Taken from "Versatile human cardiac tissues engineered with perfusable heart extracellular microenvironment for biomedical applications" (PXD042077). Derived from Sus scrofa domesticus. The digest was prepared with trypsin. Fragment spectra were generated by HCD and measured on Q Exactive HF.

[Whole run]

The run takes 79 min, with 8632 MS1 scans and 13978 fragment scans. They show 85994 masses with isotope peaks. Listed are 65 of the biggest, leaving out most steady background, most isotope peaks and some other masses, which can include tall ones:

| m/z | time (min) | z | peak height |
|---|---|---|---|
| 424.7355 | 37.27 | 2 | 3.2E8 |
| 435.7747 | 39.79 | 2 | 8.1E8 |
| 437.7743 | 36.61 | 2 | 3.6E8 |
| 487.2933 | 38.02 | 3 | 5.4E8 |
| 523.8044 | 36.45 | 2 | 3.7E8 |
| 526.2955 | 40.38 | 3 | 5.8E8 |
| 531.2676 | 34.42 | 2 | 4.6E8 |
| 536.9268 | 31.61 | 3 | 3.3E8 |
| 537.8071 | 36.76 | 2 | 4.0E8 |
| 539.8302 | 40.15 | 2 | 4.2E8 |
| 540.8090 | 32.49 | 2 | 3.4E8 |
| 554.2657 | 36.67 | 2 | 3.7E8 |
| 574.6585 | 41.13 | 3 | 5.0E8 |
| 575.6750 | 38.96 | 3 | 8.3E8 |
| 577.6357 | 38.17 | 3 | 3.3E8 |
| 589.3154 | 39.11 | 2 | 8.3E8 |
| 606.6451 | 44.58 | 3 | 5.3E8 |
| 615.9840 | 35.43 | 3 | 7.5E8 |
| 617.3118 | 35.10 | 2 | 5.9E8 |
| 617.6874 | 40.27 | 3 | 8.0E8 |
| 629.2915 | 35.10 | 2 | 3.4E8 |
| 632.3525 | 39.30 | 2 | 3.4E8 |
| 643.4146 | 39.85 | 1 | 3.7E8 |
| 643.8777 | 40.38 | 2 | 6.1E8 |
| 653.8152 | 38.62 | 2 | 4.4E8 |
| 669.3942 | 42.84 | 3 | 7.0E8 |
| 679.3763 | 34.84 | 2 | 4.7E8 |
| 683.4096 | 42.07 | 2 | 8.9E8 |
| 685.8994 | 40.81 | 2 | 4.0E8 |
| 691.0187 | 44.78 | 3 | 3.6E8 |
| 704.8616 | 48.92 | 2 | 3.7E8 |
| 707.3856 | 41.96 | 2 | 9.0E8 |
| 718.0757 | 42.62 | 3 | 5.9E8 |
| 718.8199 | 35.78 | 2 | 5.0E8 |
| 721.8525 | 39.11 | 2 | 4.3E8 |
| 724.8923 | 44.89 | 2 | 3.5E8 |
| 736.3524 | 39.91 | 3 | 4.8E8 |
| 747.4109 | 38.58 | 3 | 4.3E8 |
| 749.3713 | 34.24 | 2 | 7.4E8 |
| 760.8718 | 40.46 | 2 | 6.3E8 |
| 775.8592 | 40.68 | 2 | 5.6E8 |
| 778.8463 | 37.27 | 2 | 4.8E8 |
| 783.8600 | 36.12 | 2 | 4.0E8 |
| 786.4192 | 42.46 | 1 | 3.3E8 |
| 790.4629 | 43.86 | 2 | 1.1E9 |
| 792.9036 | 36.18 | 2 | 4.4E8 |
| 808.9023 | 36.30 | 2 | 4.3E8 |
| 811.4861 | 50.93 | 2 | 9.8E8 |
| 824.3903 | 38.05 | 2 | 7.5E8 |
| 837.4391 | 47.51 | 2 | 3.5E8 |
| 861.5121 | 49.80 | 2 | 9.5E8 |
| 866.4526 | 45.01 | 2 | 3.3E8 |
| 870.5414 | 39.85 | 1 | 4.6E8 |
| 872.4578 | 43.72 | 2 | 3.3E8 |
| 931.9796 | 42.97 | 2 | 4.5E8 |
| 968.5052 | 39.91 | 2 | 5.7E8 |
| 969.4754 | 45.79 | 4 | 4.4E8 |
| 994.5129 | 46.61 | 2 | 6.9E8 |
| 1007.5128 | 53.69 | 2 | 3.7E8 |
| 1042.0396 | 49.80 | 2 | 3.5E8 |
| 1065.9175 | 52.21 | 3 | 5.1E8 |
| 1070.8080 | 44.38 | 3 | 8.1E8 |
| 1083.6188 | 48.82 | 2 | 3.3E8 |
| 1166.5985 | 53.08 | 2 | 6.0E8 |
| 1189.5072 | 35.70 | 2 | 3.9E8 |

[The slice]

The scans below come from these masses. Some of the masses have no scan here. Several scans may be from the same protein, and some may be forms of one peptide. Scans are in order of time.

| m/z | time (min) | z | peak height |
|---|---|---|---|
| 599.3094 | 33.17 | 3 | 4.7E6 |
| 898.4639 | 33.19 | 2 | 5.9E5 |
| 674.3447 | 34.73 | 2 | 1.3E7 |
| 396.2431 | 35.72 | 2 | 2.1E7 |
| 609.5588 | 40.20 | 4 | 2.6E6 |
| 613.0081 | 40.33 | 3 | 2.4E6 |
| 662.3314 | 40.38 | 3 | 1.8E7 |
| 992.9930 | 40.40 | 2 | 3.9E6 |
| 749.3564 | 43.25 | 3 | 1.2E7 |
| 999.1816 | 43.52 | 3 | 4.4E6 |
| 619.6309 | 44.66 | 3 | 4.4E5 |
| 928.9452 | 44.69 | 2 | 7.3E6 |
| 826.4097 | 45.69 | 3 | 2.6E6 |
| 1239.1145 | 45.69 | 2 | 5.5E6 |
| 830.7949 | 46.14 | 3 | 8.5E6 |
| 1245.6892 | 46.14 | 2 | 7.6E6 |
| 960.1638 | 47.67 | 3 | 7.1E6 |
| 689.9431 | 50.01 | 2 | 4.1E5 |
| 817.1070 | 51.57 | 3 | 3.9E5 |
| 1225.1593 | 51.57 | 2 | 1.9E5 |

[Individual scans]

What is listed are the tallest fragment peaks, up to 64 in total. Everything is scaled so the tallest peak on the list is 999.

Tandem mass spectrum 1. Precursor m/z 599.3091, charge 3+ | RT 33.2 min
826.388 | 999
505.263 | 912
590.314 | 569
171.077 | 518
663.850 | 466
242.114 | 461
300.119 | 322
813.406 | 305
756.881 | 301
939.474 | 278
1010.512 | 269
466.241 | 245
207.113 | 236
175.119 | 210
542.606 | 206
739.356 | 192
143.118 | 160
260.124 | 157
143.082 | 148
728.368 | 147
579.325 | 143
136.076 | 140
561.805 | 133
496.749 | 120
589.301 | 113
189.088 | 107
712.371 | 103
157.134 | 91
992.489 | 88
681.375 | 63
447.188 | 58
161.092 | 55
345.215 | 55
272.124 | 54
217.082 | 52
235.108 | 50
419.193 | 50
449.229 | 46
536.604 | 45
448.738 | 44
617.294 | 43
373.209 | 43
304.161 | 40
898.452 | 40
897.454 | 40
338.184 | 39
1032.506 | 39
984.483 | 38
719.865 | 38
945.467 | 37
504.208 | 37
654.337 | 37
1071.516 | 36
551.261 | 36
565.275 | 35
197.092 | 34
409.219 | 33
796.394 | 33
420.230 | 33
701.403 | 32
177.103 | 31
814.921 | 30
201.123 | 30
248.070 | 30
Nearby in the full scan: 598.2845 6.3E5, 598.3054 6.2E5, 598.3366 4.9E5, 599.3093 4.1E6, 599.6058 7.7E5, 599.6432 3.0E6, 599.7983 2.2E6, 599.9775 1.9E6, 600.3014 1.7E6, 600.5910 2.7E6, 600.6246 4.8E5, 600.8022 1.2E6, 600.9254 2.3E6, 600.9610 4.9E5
Putative peptide: GIP[Oxidation]GEFGLP[Oxidation]GPAGPRGER (confidence 0.90)
Explained peaks: y10++ = 505.26 | y12++ = 590.31 | internal P[Oxidation]G = 171.08 | y13++ = 663.85 | internal P[Oxidation]GE = 300.12 | y16++ = 813.41 | y15++ = 756.88 | y1+ = 175.12 | y16+++ = 542.61 | a2+ = 143.12 | internal P[Oxidation]G-CO = 143.08 | y14++ = 728.37 | y11++ = 561.81 | y10-NH3++ = 496.75 | a6+ = 589.30 | y10-NH3+ = 992.49 | internal P[Oxidation]GEF = 447.19 | y9++ = 448.74 | b6+ = 617.29 | y2+ = 304.16 | y14-NH3++ = 719.87 | internal P[Oxidation]GEFG = 504.21 | y6-NH3+ = 654.34 | y8++ = 420.23

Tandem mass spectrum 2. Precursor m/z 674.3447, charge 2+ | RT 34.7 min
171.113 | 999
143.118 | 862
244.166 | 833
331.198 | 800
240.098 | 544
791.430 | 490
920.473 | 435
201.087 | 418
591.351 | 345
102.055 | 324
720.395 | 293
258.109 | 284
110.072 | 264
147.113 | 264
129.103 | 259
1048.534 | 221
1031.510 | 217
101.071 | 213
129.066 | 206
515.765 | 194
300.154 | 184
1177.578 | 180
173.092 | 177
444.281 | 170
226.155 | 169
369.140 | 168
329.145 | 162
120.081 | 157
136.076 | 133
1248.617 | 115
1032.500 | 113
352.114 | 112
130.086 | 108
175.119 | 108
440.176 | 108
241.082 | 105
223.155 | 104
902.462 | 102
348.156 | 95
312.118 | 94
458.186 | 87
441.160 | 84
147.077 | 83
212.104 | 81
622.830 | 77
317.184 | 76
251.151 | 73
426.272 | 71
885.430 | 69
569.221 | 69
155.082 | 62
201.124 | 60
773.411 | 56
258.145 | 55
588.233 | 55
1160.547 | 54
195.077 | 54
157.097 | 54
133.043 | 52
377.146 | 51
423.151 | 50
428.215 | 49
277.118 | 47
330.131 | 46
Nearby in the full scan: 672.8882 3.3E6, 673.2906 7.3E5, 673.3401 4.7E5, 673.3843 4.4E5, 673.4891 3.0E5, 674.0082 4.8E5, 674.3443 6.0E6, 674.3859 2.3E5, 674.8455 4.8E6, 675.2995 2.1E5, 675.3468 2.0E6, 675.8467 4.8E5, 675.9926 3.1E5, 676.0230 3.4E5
Putative peptide: VAEQEAEFLSPK (confidence 0.99)
Explained peaks: b2+ = 171.11 | a2+ = 143.12 | y2+ = 244.17 | y3+ = 331.20 | internal EQ-H2O = 240.10 | y7+ = 791.43 | y8+ = 920.47 | internal AE = 201.09 | y5+ = 591.35 | E immonium = 102.06 | y6+ = 720.40 | internal EQ = 258.11 | y1+ = 147.11 | y1-H2O+ = 129.10 | y9+ = 1048.53 | y9-NH3+ = 1031.51 | Q immonium = 101.07 | y9-H2O++ = 515.77 | b3+ = 300.15 | y10+ = 1177.58 | internal AE-CO = 173.09 | y4+ = 444.28 | y2-H2O+ = 226.16 | internal AEQ = 329.15 | F immonium = 120.08 | y11+ = 1248.62 | y1-NH3+ = 130.09 | y8-H2O+ = 902.46 | internal AEF = 348.16 | internal EAE-H2O = 312.12 | internal AEQE = 458.19 | y4-H2O+ = 426.27 | internal LS = 201.12 | y10-NH3+ = 1160.55 | b4+ = 428.22 | internal EF = 277.12 | internal EAE = 330.13

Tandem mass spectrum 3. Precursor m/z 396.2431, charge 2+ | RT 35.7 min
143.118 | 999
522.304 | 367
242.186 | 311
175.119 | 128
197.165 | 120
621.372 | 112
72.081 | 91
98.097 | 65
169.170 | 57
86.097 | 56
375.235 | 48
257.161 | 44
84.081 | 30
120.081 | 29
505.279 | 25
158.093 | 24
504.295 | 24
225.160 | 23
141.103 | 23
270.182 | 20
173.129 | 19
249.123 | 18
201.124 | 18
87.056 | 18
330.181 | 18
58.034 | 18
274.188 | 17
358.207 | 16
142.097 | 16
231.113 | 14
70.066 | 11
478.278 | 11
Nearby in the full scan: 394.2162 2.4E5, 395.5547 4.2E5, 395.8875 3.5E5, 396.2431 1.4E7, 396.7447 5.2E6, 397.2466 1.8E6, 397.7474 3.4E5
Putative peptide: no reliable match

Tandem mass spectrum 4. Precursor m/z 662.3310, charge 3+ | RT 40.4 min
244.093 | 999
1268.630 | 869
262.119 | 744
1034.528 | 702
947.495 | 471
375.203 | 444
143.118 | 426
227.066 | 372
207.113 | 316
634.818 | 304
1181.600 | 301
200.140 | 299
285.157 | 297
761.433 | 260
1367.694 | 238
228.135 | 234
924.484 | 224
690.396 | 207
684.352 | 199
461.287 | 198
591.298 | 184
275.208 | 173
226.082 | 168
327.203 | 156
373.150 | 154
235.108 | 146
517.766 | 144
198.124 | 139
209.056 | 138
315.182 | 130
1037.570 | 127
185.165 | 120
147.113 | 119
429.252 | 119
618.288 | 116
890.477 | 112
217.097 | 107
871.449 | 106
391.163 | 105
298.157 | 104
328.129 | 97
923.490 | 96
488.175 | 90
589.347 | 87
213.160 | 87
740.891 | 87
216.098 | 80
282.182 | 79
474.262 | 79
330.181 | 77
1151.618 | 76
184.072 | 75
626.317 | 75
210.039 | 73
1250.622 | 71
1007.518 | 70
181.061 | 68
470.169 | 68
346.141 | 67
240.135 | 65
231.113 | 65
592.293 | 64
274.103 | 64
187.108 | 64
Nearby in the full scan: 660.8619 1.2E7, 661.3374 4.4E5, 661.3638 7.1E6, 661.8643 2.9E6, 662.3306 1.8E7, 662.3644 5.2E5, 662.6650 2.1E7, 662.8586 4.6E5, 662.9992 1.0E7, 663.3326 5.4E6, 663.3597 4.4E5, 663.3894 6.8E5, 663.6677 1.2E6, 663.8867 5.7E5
Putative peptide: DQFNLVSFSGEATQWKK (confidence 0.99)
Explained peaks: b2+ = 244.09 | y11+ = 1268.63 | internal FN = 262.12 | y9+ = 1034.53 | y8+ = 947.50 | internal FNL = 375.20 | b2-NH3+ = 227.07 | internal SF-CO = 207.11 | y11++ = 634.82 | y10+ = 1181.60 | internal NL-CO = 200.14 | y6+ = 761.43 | y12+ = 1367.69 | internal NL = 228.14 | y5+ = 690.40 | y12++ = 684.35 | y3+ = 461.29 | y10++ = 591.30 | y2+ = 275.21 | b2-H2O+ = 226.08 | internal NLV = 327.20 | b3-H2O+ = 373.15 | internal SF = 235.11 | y9++ = 517.77 | internal WK = 315.18 | internal LV-CO = 185.17 | y1+ = 147.11 | b5+ = 618.29 | y7+ = 890.48 | internal SF-H2O = 217.10 | y15++ = 871.45 | b3+ = 391.16 | b4-NH3+ = 488.18 | y4+ = 589.35 | internal LV = 213.16 | y13++ = 740.89 | a2+ = 216.10 | y11-H2O+ = 1250.62 | internal SGE = 274.10 | internal VS = 187.11

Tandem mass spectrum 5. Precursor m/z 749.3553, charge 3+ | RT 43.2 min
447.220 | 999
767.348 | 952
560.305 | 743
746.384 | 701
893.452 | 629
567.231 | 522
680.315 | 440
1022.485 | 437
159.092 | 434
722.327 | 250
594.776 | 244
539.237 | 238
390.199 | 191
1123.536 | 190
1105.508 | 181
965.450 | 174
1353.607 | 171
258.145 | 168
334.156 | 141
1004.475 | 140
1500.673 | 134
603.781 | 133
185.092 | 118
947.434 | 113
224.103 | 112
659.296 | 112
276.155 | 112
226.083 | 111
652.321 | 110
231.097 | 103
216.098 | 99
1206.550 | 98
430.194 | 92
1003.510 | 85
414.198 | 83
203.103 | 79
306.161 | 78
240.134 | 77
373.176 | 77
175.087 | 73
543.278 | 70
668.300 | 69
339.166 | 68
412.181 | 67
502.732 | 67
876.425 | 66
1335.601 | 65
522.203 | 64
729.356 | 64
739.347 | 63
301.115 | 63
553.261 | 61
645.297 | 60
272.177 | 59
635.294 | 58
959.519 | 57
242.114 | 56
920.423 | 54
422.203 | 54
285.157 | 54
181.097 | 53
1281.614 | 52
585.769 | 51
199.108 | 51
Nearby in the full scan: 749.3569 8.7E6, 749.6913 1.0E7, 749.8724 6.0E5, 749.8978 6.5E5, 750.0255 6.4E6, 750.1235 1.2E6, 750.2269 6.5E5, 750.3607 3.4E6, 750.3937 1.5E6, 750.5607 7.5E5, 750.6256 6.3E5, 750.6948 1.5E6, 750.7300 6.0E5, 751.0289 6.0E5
Putative peptide: no peptide assigned

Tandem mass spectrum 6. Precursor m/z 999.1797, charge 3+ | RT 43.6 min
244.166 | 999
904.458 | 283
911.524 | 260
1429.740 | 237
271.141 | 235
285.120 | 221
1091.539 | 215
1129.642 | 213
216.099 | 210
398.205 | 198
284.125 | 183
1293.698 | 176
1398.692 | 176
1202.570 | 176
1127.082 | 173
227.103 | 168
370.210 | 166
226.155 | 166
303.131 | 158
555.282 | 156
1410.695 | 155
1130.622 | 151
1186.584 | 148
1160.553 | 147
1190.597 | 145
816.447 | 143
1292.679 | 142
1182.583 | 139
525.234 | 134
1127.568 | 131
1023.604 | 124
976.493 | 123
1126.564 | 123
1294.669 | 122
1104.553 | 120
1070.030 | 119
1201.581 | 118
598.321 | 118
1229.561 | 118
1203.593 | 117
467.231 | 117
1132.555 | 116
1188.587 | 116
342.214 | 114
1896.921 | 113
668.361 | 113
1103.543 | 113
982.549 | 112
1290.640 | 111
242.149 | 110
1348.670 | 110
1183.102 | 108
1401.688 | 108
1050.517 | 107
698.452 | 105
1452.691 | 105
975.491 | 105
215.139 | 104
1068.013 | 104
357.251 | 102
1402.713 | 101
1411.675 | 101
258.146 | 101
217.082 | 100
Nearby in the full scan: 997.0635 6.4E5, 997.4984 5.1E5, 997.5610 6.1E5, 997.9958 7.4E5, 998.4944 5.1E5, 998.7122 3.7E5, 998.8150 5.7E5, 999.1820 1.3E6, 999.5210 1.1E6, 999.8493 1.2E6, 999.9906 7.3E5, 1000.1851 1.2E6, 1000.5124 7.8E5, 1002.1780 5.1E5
Putative peptide: TVTGGSIQIENGYFVHYFAPEGLSAIPK (confidence 0.90)
Explained peaks: y2+ = 244.17 | y9+ = 911.52 | y13+ = 1429.74 | b20++ = 1091.54 | y11+ = 1129.64 | internal TGG = 216.10 | b5-H2O+ = 398.21 | internal PEG = 284.13 | y2-H2O+ = 226.16 | internal TGGS = 303.13 | y21++ = 1190.60 | y12+ = 1292.68 | y20++ = 1126.56 | y19++ = 1070.03 | b7-H2O+ = 598.32 | internal GYFV = 467.23 | y10+ = 982.55 | y23++ = 1290.64 | y3+ = 357.25 | internal VTG = 258.15

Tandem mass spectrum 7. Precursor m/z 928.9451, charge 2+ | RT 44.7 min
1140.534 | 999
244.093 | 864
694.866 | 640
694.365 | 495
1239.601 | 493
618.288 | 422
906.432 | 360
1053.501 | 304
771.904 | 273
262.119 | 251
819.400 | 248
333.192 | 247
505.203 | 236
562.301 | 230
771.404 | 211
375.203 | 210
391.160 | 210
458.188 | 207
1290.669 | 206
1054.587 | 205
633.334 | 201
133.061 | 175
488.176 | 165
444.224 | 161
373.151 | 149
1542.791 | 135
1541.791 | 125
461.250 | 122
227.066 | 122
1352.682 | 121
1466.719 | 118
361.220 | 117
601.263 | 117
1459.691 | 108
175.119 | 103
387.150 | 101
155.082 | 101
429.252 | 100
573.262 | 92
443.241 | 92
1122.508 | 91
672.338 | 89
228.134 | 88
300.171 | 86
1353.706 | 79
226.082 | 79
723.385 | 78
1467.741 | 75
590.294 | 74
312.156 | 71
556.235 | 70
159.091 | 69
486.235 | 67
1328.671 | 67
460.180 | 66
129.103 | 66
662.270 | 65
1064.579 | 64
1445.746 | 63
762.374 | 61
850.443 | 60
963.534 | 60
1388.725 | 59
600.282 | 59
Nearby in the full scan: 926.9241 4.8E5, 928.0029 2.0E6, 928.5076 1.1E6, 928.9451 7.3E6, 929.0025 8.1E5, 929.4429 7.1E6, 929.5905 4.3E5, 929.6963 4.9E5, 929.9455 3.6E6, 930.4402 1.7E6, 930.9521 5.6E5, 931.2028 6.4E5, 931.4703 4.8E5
Compared with scan 4, the neutral mass is about 128.10 Da lighter. Shared peaks include scan 4's b2+, b3+ and b5+. Moved by the same mass: that scan's y3+ to 333.19 (y2+ here), y4+ to 461.25 (y3+ here), y5+ to 562.30 (y4+ here), y6+ to 633.33 (y5+ here), y7+ to 762.37 (y6+ here).
Putative peptide: DQFNLVSFSGEATQWK (confidence 0.99)
Explained peaks: y10+ = 1140.53 | b2+ = 244.09 | y11+ = 1239.60 | b5+ = 618.29 | y8+ = 906.43 | y9+ = 1053.50 | internal FN = 262.12 | y7+ = 819.40 | y2+ = 333.19 | b4+ = 505.20 | y4+ = 562.30 | internal FNL = 375.20 | b3+ = 391.16 | y5+ = 633.33 | b4-NH3+ = 488.18 | y3-NH3+ = 444.22 | b3-H2O+ = 373.15 | y3+ = 461.25 | b2-NH3+ = 227.07 | y12+ = 1352.68 | y13+ = 1466.72 | b5-NH3+ = 601.26 | y3-H2O+ = 443.24 | internal NL = 228.13 | b2-H2O+ = 226.08 | a5+ = 590.29 | W immonium = 159.09 | y1-H2O+ = 129.10 | y6+ = 762.37 | b5-H2O+ = 600.28
Probable co-eluting peptide: ISIPGPPETLQVFDVSR, 2+, precursor 928.00. Ions: y1+ = 175.12 | y3+ = 361.22 | y7+ = 850.44 | y9+ = 1064.58 | y11+ = 1290.67 | y14+ = 1541.79

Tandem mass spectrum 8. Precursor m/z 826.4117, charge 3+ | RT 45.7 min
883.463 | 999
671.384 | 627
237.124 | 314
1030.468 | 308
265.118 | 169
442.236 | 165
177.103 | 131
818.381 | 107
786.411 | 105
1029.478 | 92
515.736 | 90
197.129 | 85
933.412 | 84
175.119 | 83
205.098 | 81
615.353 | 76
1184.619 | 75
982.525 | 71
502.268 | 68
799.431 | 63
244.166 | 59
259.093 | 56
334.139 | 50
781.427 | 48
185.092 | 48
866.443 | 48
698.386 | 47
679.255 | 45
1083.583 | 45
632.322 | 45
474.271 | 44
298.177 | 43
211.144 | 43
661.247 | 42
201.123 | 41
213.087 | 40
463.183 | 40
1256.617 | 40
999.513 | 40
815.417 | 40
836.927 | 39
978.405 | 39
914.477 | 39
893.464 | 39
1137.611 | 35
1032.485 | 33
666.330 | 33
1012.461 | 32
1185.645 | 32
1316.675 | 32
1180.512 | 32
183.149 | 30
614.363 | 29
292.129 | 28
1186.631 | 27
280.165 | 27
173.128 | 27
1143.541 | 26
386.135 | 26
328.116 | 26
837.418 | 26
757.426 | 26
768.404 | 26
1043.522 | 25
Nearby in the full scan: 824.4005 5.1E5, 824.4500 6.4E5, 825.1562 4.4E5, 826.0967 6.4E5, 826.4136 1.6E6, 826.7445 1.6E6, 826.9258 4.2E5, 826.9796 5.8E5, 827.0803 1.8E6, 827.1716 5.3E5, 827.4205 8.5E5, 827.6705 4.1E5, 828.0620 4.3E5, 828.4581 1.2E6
Putative peptide: GFEESEPLSGFLTTVPDGPTQLR (confidence 0.99)
Explained peaks: y8+ = 883.46 | y6+ = 671.38 | y8++ = 442.24 | a2+ = 177.10 | y7+ = 786.41 | internal VP = 197.13 | y1+ = 175.12 | b2+ = 205.10 | internal PLSGFL = 615.35 | y11+ = 1184.62 | y9+ = 982.53 | internal PLSGF = 502.27 | internal EE = 259.09 | b3+ = 334.14 | internal PD-CO = 185.09 | y8-NH3+ = 866.44 | b6+ = 679.26 | y10+ = 1083.58 | internal PLS = 298.18 | internal PL = 211.14 | b6-H2O+ = 661.25 | internal LS = 201.12 | internal PD = 213.09 | b4+ = 463.18 | y19-NH3++ = 999.51 | b11+ = 1180.51 | internal PL-CO = 183.15 | y5+ = 614.36 | internal SGF = 292.13 | internal PLS-H2O = 280.17 | internal LS-CO = 173.13 | y7-H2O+ = 768.40

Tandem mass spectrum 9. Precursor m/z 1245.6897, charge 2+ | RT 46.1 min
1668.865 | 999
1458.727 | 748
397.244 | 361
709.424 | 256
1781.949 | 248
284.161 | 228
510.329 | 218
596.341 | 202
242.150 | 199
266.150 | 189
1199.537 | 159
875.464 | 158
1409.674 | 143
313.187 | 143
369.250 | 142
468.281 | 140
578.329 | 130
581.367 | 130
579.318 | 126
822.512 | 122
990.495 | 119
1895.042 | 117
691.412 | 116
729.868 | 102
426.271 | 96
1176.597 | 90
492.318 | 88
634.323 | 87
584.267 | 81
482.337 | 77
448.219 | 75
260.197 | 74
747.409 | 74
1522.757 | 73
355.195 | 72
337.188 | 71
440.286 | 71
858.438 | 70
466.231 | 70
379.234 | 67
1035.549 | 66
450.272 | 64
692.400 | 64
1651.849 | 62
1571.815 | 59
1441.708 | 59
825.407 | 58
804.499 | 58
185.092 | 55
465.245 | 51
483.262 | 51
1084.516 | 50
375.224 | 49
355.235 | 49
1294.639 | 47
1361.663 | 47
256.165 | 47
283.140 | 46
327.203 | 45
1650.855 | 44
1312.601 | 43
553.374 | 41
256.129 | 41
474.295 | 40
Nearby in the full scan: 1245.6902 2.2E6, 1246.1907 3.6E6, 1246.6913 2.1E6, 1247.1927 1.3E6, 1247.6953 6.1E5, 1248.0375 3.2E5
Putative peptide: IQAPSVILPLPGQSVDQLC[Carbamidomethyl]VDLK (confidence 0.99)
Explained peaks: y15+ = 1668.87 | y13+ = 1458.73 | internal PSVI = 397.24 | b7+ = 709.42 | y16+ = 1781.95 | internal PSV = 284.16 | internal PSVIL = 510.33 | b6+ = 596.34 | b2+ = 242.15 | internal PSV-H2O = 266.15 | y7+ = 875.46 | b3+ = 313.19 | b6-H2O+ = 578.33 | b6-NH3+ = 579.32 | b8+ = 822.51 | y8+ = 990.50 | y17+ = 1895.04 | b7-H2O+ = 691.41 | y13++ = 729.87 | y10+ = 1176.60 | y5+ = 634.32 | internal PGQSVD = 584.27 | y2+ = 260.20 | y6+ = 747.41 | internal APSV = 355.20 | y7-NH3+ = 858.44 | b7-NH3+ = 692.40 | y15-NH3+ = 1651.85 | y14+ = 1571.82 | y13-NH3+ = 1441.71 | b8-H2O+ = 804.50 | internal PS = 185.09 | y3+ = 375.22 | y12+ = 1361.66 | internal PGQ = 283.14 | y15-H2O+ = 1650.86 | internal APS = 256.13 | y4+ = 474.30

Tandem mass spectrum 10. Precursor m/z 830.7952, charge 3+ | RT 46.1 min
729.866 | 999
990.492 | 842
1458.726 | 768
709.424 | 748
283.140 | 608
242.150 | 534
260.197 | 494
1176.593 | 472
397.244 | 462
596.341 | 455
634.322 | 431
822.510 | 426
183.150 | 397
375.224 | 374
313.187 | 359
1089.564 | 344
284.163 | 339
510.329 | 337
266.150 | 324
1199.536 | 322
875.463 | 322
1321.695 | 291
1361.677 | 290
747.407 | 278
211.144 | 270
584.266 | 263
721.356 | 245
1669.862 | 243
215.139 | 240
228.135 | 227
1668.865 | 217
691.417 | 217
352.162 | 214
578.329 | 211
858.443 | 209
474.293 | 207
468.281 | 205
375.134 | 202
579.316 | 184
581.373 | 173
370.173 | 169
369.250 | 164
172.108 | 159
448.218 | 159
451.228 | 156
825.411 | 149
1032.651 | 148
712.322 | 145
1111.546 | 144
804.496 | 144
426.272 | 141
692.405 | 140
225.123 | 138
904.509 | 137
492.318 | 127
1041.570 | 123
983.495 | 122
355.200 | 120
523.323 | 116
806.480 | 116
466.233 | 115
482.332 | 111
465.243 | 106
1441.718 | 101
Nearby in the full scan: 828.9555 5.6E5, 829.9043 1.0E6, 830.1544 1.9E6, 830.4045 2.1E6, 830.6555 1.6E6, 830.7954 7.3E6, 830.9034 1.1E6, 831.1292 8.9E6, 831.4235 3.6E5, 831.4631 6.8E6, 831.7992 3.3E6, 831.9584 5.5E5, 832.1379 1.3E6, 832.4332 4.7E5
Same neutral mass as scan 9, in a different charge state and at about the same time. Shared peaks include scan 9's y6+, y7+, y8+, y10+, y12+, y13+, y13++ and y15+.
Putative peptide: IQAPSVILPLPGQSVDQLC[Carbamidomethyl]VDLK (confidence 0.99)
Explained peaks: y13++ = 729.87 | y8+ = 990.49 | y13+ = 1458.73 | b7+ = 709.42 | internal PGQ = 283.14 | b2+ = 242.15 | y2+ = 260.20 | y10+ = 1176.59 | internal PSVI = 397.24 | b6+ = 596.34 | y5+ = 634.32 | b8+ = 822.51 | internal LP-CO = 183.15 | y3+ = 375.22 | b3+ = 313.19 | y9+ = 1089.56 | internal PSV = 284.16 | internal PSVIL = 510.33 | internal PSV-H2O = 266.15 | y7+ = 875.46 | y12+ = 1361.68 | y6+ = 747.41 | internal LP = 211.14 | internal PGQSVD = 584.27 | y13-NH3++ = 721.36 | y15+ isotope = 1669.86 | y15+ = 1668.87 | b7-H2O+ = 691.42 | b6-H2O+ = 578.33 | y7-NH3+ = 858.44 | y4+ = 474.29 | internal C[Carbamidomethyl]VD = 375.13 | b6-NH3+ = 579.32 | internal PGQS = 370.17 | b10+ = 1032.65 | b8-H2O+ = 804.50 | b7-NH3+ = 692.41 | b2-NH3+ = 225.12 | internal APSV = 355.20

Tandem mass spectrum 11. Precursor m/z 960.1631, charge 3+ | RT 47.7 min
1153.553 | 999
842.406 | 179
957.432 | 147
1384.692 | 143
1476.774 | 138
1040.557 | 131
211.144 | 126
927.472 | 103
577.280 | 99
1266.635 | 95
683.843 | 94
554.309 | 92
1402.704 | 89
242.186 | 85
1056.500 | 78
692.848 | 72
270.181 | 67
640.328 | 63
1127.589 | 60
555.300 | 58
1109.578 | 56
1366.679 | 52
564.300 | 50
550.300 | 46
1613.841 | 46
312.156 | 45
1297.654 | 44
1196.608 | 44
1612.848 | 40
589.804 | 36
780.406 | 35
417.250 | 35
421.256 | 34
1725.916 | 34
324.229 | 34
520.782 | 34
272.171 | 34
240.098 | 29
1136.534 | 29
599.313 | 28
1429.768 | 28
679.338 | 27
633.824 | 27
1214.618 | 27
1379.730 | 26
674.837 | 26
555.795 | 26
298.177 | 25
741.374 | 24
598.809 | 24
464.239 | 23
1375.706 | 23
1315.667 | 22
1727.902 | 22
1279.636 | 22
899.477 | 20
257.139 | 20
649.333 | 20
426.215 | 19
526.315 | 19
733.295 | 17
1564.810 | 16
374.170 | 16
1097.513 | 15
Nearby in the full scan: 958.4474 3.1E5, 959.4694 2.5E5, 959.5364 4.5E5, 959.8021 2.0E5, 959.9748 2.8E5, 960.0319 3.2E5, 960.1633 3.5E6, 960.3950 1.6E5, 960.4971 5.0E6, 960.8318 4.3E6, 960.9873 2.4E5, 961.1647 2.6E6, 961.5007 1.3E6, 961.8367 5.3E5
Putative peptide: [Carbamidomethyl]-VIFHPEFLSSTSPLLPVDYEEFVR (confidence 0.65)
Explained peaks: y9+ = 1153.55 | y6+ = 842.41 | y7+ = 957.43 | b12-H2O+ = 1384.69 | y12+ = 1476.77 | b8+ = 1040.56 | internal PL = 211.14 | b7+ = 927.47 | y9++ = 577.28 | y10+ = 1266.64 | b4+ = 554.31 | b12+ = 1402.70 | a2+ = 242.19 | y8+ = 1056.50 | b12-H2O++ = 692.85 | b2+ = 270.18 | b9+ = 1127.59 | b9-H2O+ = 1109.58 | b9++ = 564.30 | y4+ = 550.30 | b14+ isotope = 1613.84 | internal PVD = 312.16 | b11-H2O+ = 1297.65 | b10-H2O+ = 1196.61 | b14+ = 1612.85 | b6+ = 780.41 | b3+ = 417.25 | y3+ = 421.26 | b15+ = 1725.92 | internal PLL = 324.23 | b8++ = 520.78 | y9-NH3+ = 1136.53 | b10-H2O++ isotope = 599.31 | y5+ = 679.34 | y10++ = 633.82 | b10+ = 1214.62 | y11+ = 1379.73 | internal SPL = 298.18 | b13-H2O++ = 741.37 | b10-H2O++ = 598.81 | b7++ = 464.24 | b11+ = 1315.67 | a7+ = 899.48 | b11-H2O++ = 649.33 | a4+ = 526.32 | internal PEF = 374.17

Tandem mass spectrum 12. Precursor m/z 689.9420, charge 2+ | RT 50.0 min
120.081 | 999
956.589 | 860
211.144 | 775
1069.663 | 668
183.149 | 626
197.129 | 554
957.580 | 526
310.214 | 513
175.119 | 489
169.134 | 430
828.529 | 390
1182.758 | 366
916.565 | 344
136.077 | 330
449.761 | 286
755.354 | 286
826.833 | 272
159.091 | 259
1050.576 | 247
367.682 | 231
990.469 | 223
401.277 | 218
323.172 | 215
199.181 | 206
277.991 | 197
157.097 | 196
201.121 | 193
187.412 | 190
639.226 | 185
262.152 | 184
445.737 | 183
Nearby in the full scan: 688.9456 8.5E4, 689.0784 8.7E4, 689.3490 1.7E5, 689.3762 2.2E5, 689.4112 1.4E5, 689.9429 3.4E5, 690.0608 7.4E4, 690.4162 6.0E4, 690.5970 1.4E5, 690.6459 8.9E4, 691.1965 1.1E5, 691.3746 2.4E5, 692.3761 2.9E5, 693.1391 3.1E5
Putative peptide: VPLLGALQVLLSR (confidence 0.99)
Explained peaks: y9+ = 956.59 | y10+ = 1069.66 | b2+ = 197.13 | b3+ = 310.21 | y1+ = 175.12 | a2+ = 169.13 | y7+ = 828.53 | y11+ = 1182.76 | y2+ = 262.15

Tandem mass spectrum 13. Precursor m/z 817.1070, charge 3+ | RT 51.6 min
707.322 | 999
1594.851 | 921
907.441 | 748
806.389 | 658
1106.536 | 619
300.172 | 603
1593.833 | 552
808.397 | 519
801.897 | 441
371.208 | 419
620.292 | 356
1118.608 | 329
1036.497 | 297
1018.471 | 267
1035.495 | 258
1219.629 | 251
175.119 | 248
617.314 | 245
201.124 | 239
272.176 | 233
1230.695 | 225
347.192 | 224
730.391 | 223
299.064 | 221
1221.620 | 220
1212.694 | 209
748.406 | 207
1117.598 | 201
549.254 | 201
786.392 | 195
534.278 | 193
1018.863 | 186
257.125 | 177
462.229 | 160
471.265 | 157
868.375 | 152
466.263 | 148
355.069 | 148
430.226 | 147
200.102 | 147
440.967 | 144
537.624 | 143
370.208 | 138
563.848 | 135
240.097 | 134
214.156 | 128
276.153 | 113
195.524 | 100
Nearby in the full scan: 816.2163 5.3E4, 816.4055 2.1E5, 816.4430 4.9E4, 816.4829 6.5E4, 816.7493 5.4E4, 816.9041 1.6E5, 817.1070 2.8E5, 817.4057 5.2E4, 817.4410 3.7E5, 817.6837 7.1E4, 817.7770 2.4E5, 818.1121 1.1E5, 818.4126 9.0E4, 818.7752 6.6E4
Putative peptide: LWAYLTIQQLLAQTVSASDAEK (confidence 0.99)
Explained peaks: y7+ = 707.32 | y9+ = 907.44 | y8+ = 806.39 | y11+ = 1106.54 | b2+ = 300.17 | b3+ = 371.21 | y6+ = 620.29 | y10+ isotope = 1036.50 | y10-NH3+ = 1018.47 | y10+ = 1035.50 | y12+ = 1219.63 | internal TV = 201.12 | a2+ = 272.18 | b10+ = 1230.70 | y3+ = 347.19 | b6-H2O+ = 730.39 | b10-H2O+ = 1212.69 | b6+ = 748.41 | b9+ = 1117.60 | y5+ = 549.25 | y15-NH3++ = 786.39 | b4+ = 534.28 | internal QQ = 257.13 | internal AQ = 200.10 | internal IQQ = 370.21 | y2+ = 276.15

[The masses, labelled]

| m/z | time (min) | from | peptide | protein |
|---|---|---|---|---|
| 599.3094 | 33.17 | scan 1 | GIP[Oxidation]GEFGLP[Oxidation]GPAGPRGER | COL1A2 |
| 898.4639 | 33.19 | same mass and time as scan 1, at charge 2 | GIP[Oxidation]GEFGLP[Oxidation]GPAGPRGER | COL1A2 |
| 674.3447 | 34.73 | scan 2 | VAEQEAEFLSPK | Inter-alpha-trypsin inhibitor heavy chain H4 isoform 1 (A0A480IL91) |
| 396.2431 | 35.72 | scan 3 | unknown | - |
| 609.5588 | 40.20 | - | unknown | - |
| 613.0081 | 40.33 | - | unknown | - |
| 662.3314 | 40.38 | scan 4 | DQFNLVSFSGEATQWKK | Inter-alpha-trypsin inhibitor heavy chain H4 isoform 1 (A0A480IL91) |
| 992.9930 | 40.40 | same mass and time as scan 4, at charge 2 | DQFNLVSFSGEATQWKK | Inter-alpha-trypsin inhibitor heavy chain H4 isoform 1 (A0A480IL91) |
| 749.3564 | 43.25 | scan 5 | unknown | - |
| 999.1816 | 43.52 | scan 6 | TVTGGSIQIENGYFVHYFAPEGLSAIPK | Inter-alpha-trypsin inhibitor heavy chain H4 isoform 1 (A0A480IL91) |
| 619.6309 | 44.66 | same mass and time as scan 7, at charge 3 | DQFNLVSFSGEATQWK | Inter-alpha-trypsin inhibitor heavy chain H4 isoform 1 (A0A480IL91) |
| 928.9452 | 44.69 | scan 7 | DQFNLVSFSGEATQWK | Inter-alpha-trypsin inhibitor heavy chain H4 isoform 1 (A0A480IL91) |
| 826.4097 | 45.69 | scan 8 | GFEESEPLSGFLTTVPDGPTQLR | TNXB |
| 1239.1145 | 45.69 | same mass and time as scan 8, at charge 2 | GFEESEPLSGFLTTVPDGPTQLR | TNXB |
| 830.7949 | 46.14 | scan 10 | IQAPSVILPLPGQSVDQLC[Carbamidomethyl]VDLK | Inter-alpha-trypsin inhibitor heavy chain H4 isoform 1 (A0A480IL91) |
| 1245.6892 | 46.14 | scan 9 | IQAPSVILPLPGQSVDQLC[Carbamidomethyl]VDLK | Inter-alpha-trypsin inhibitor heavy chain H4 isoform 1 (A0A480IL91) |
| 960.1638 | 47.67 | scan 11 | [Carbamidomethyl]-VIFHPEFLSSTSPLLPVDYEEFVR (uncertain) | Glycogen [starch] synthase (A0A4X1VZC5), if the peptide is right |
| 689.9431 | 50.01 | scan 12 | VPLLGALQVLLSR | Bcl-2 Bcl-2 homology region 1-3 domain-containing protein (A0A8D0NLX7) |
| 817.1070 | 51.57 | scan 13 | LWAYLTIQQLLAQTVSASDAEK | Inter-alpha-trypsin inhibitor heavy chain H4 isoform 1 (A0A480IL91) |
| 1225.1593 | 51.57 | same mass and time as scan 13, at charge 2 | LWAYLTIQQLLAQTVSASDAEK | Inter-alpha-trypsin inhibitor heavy chain H4 isoform 1 (A0A480IL91) |

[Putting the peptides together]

- Scans 2, 4, 6, 7, 9, 10 and 13: 6 peptides of Inter-alpha-trypsin inhibitor heavy chain H4 isoform 1 (A0A480IL91). These scans cover residues 246-273, 308-324, 526-537, 547-568 and 724-746 of its 925 residues.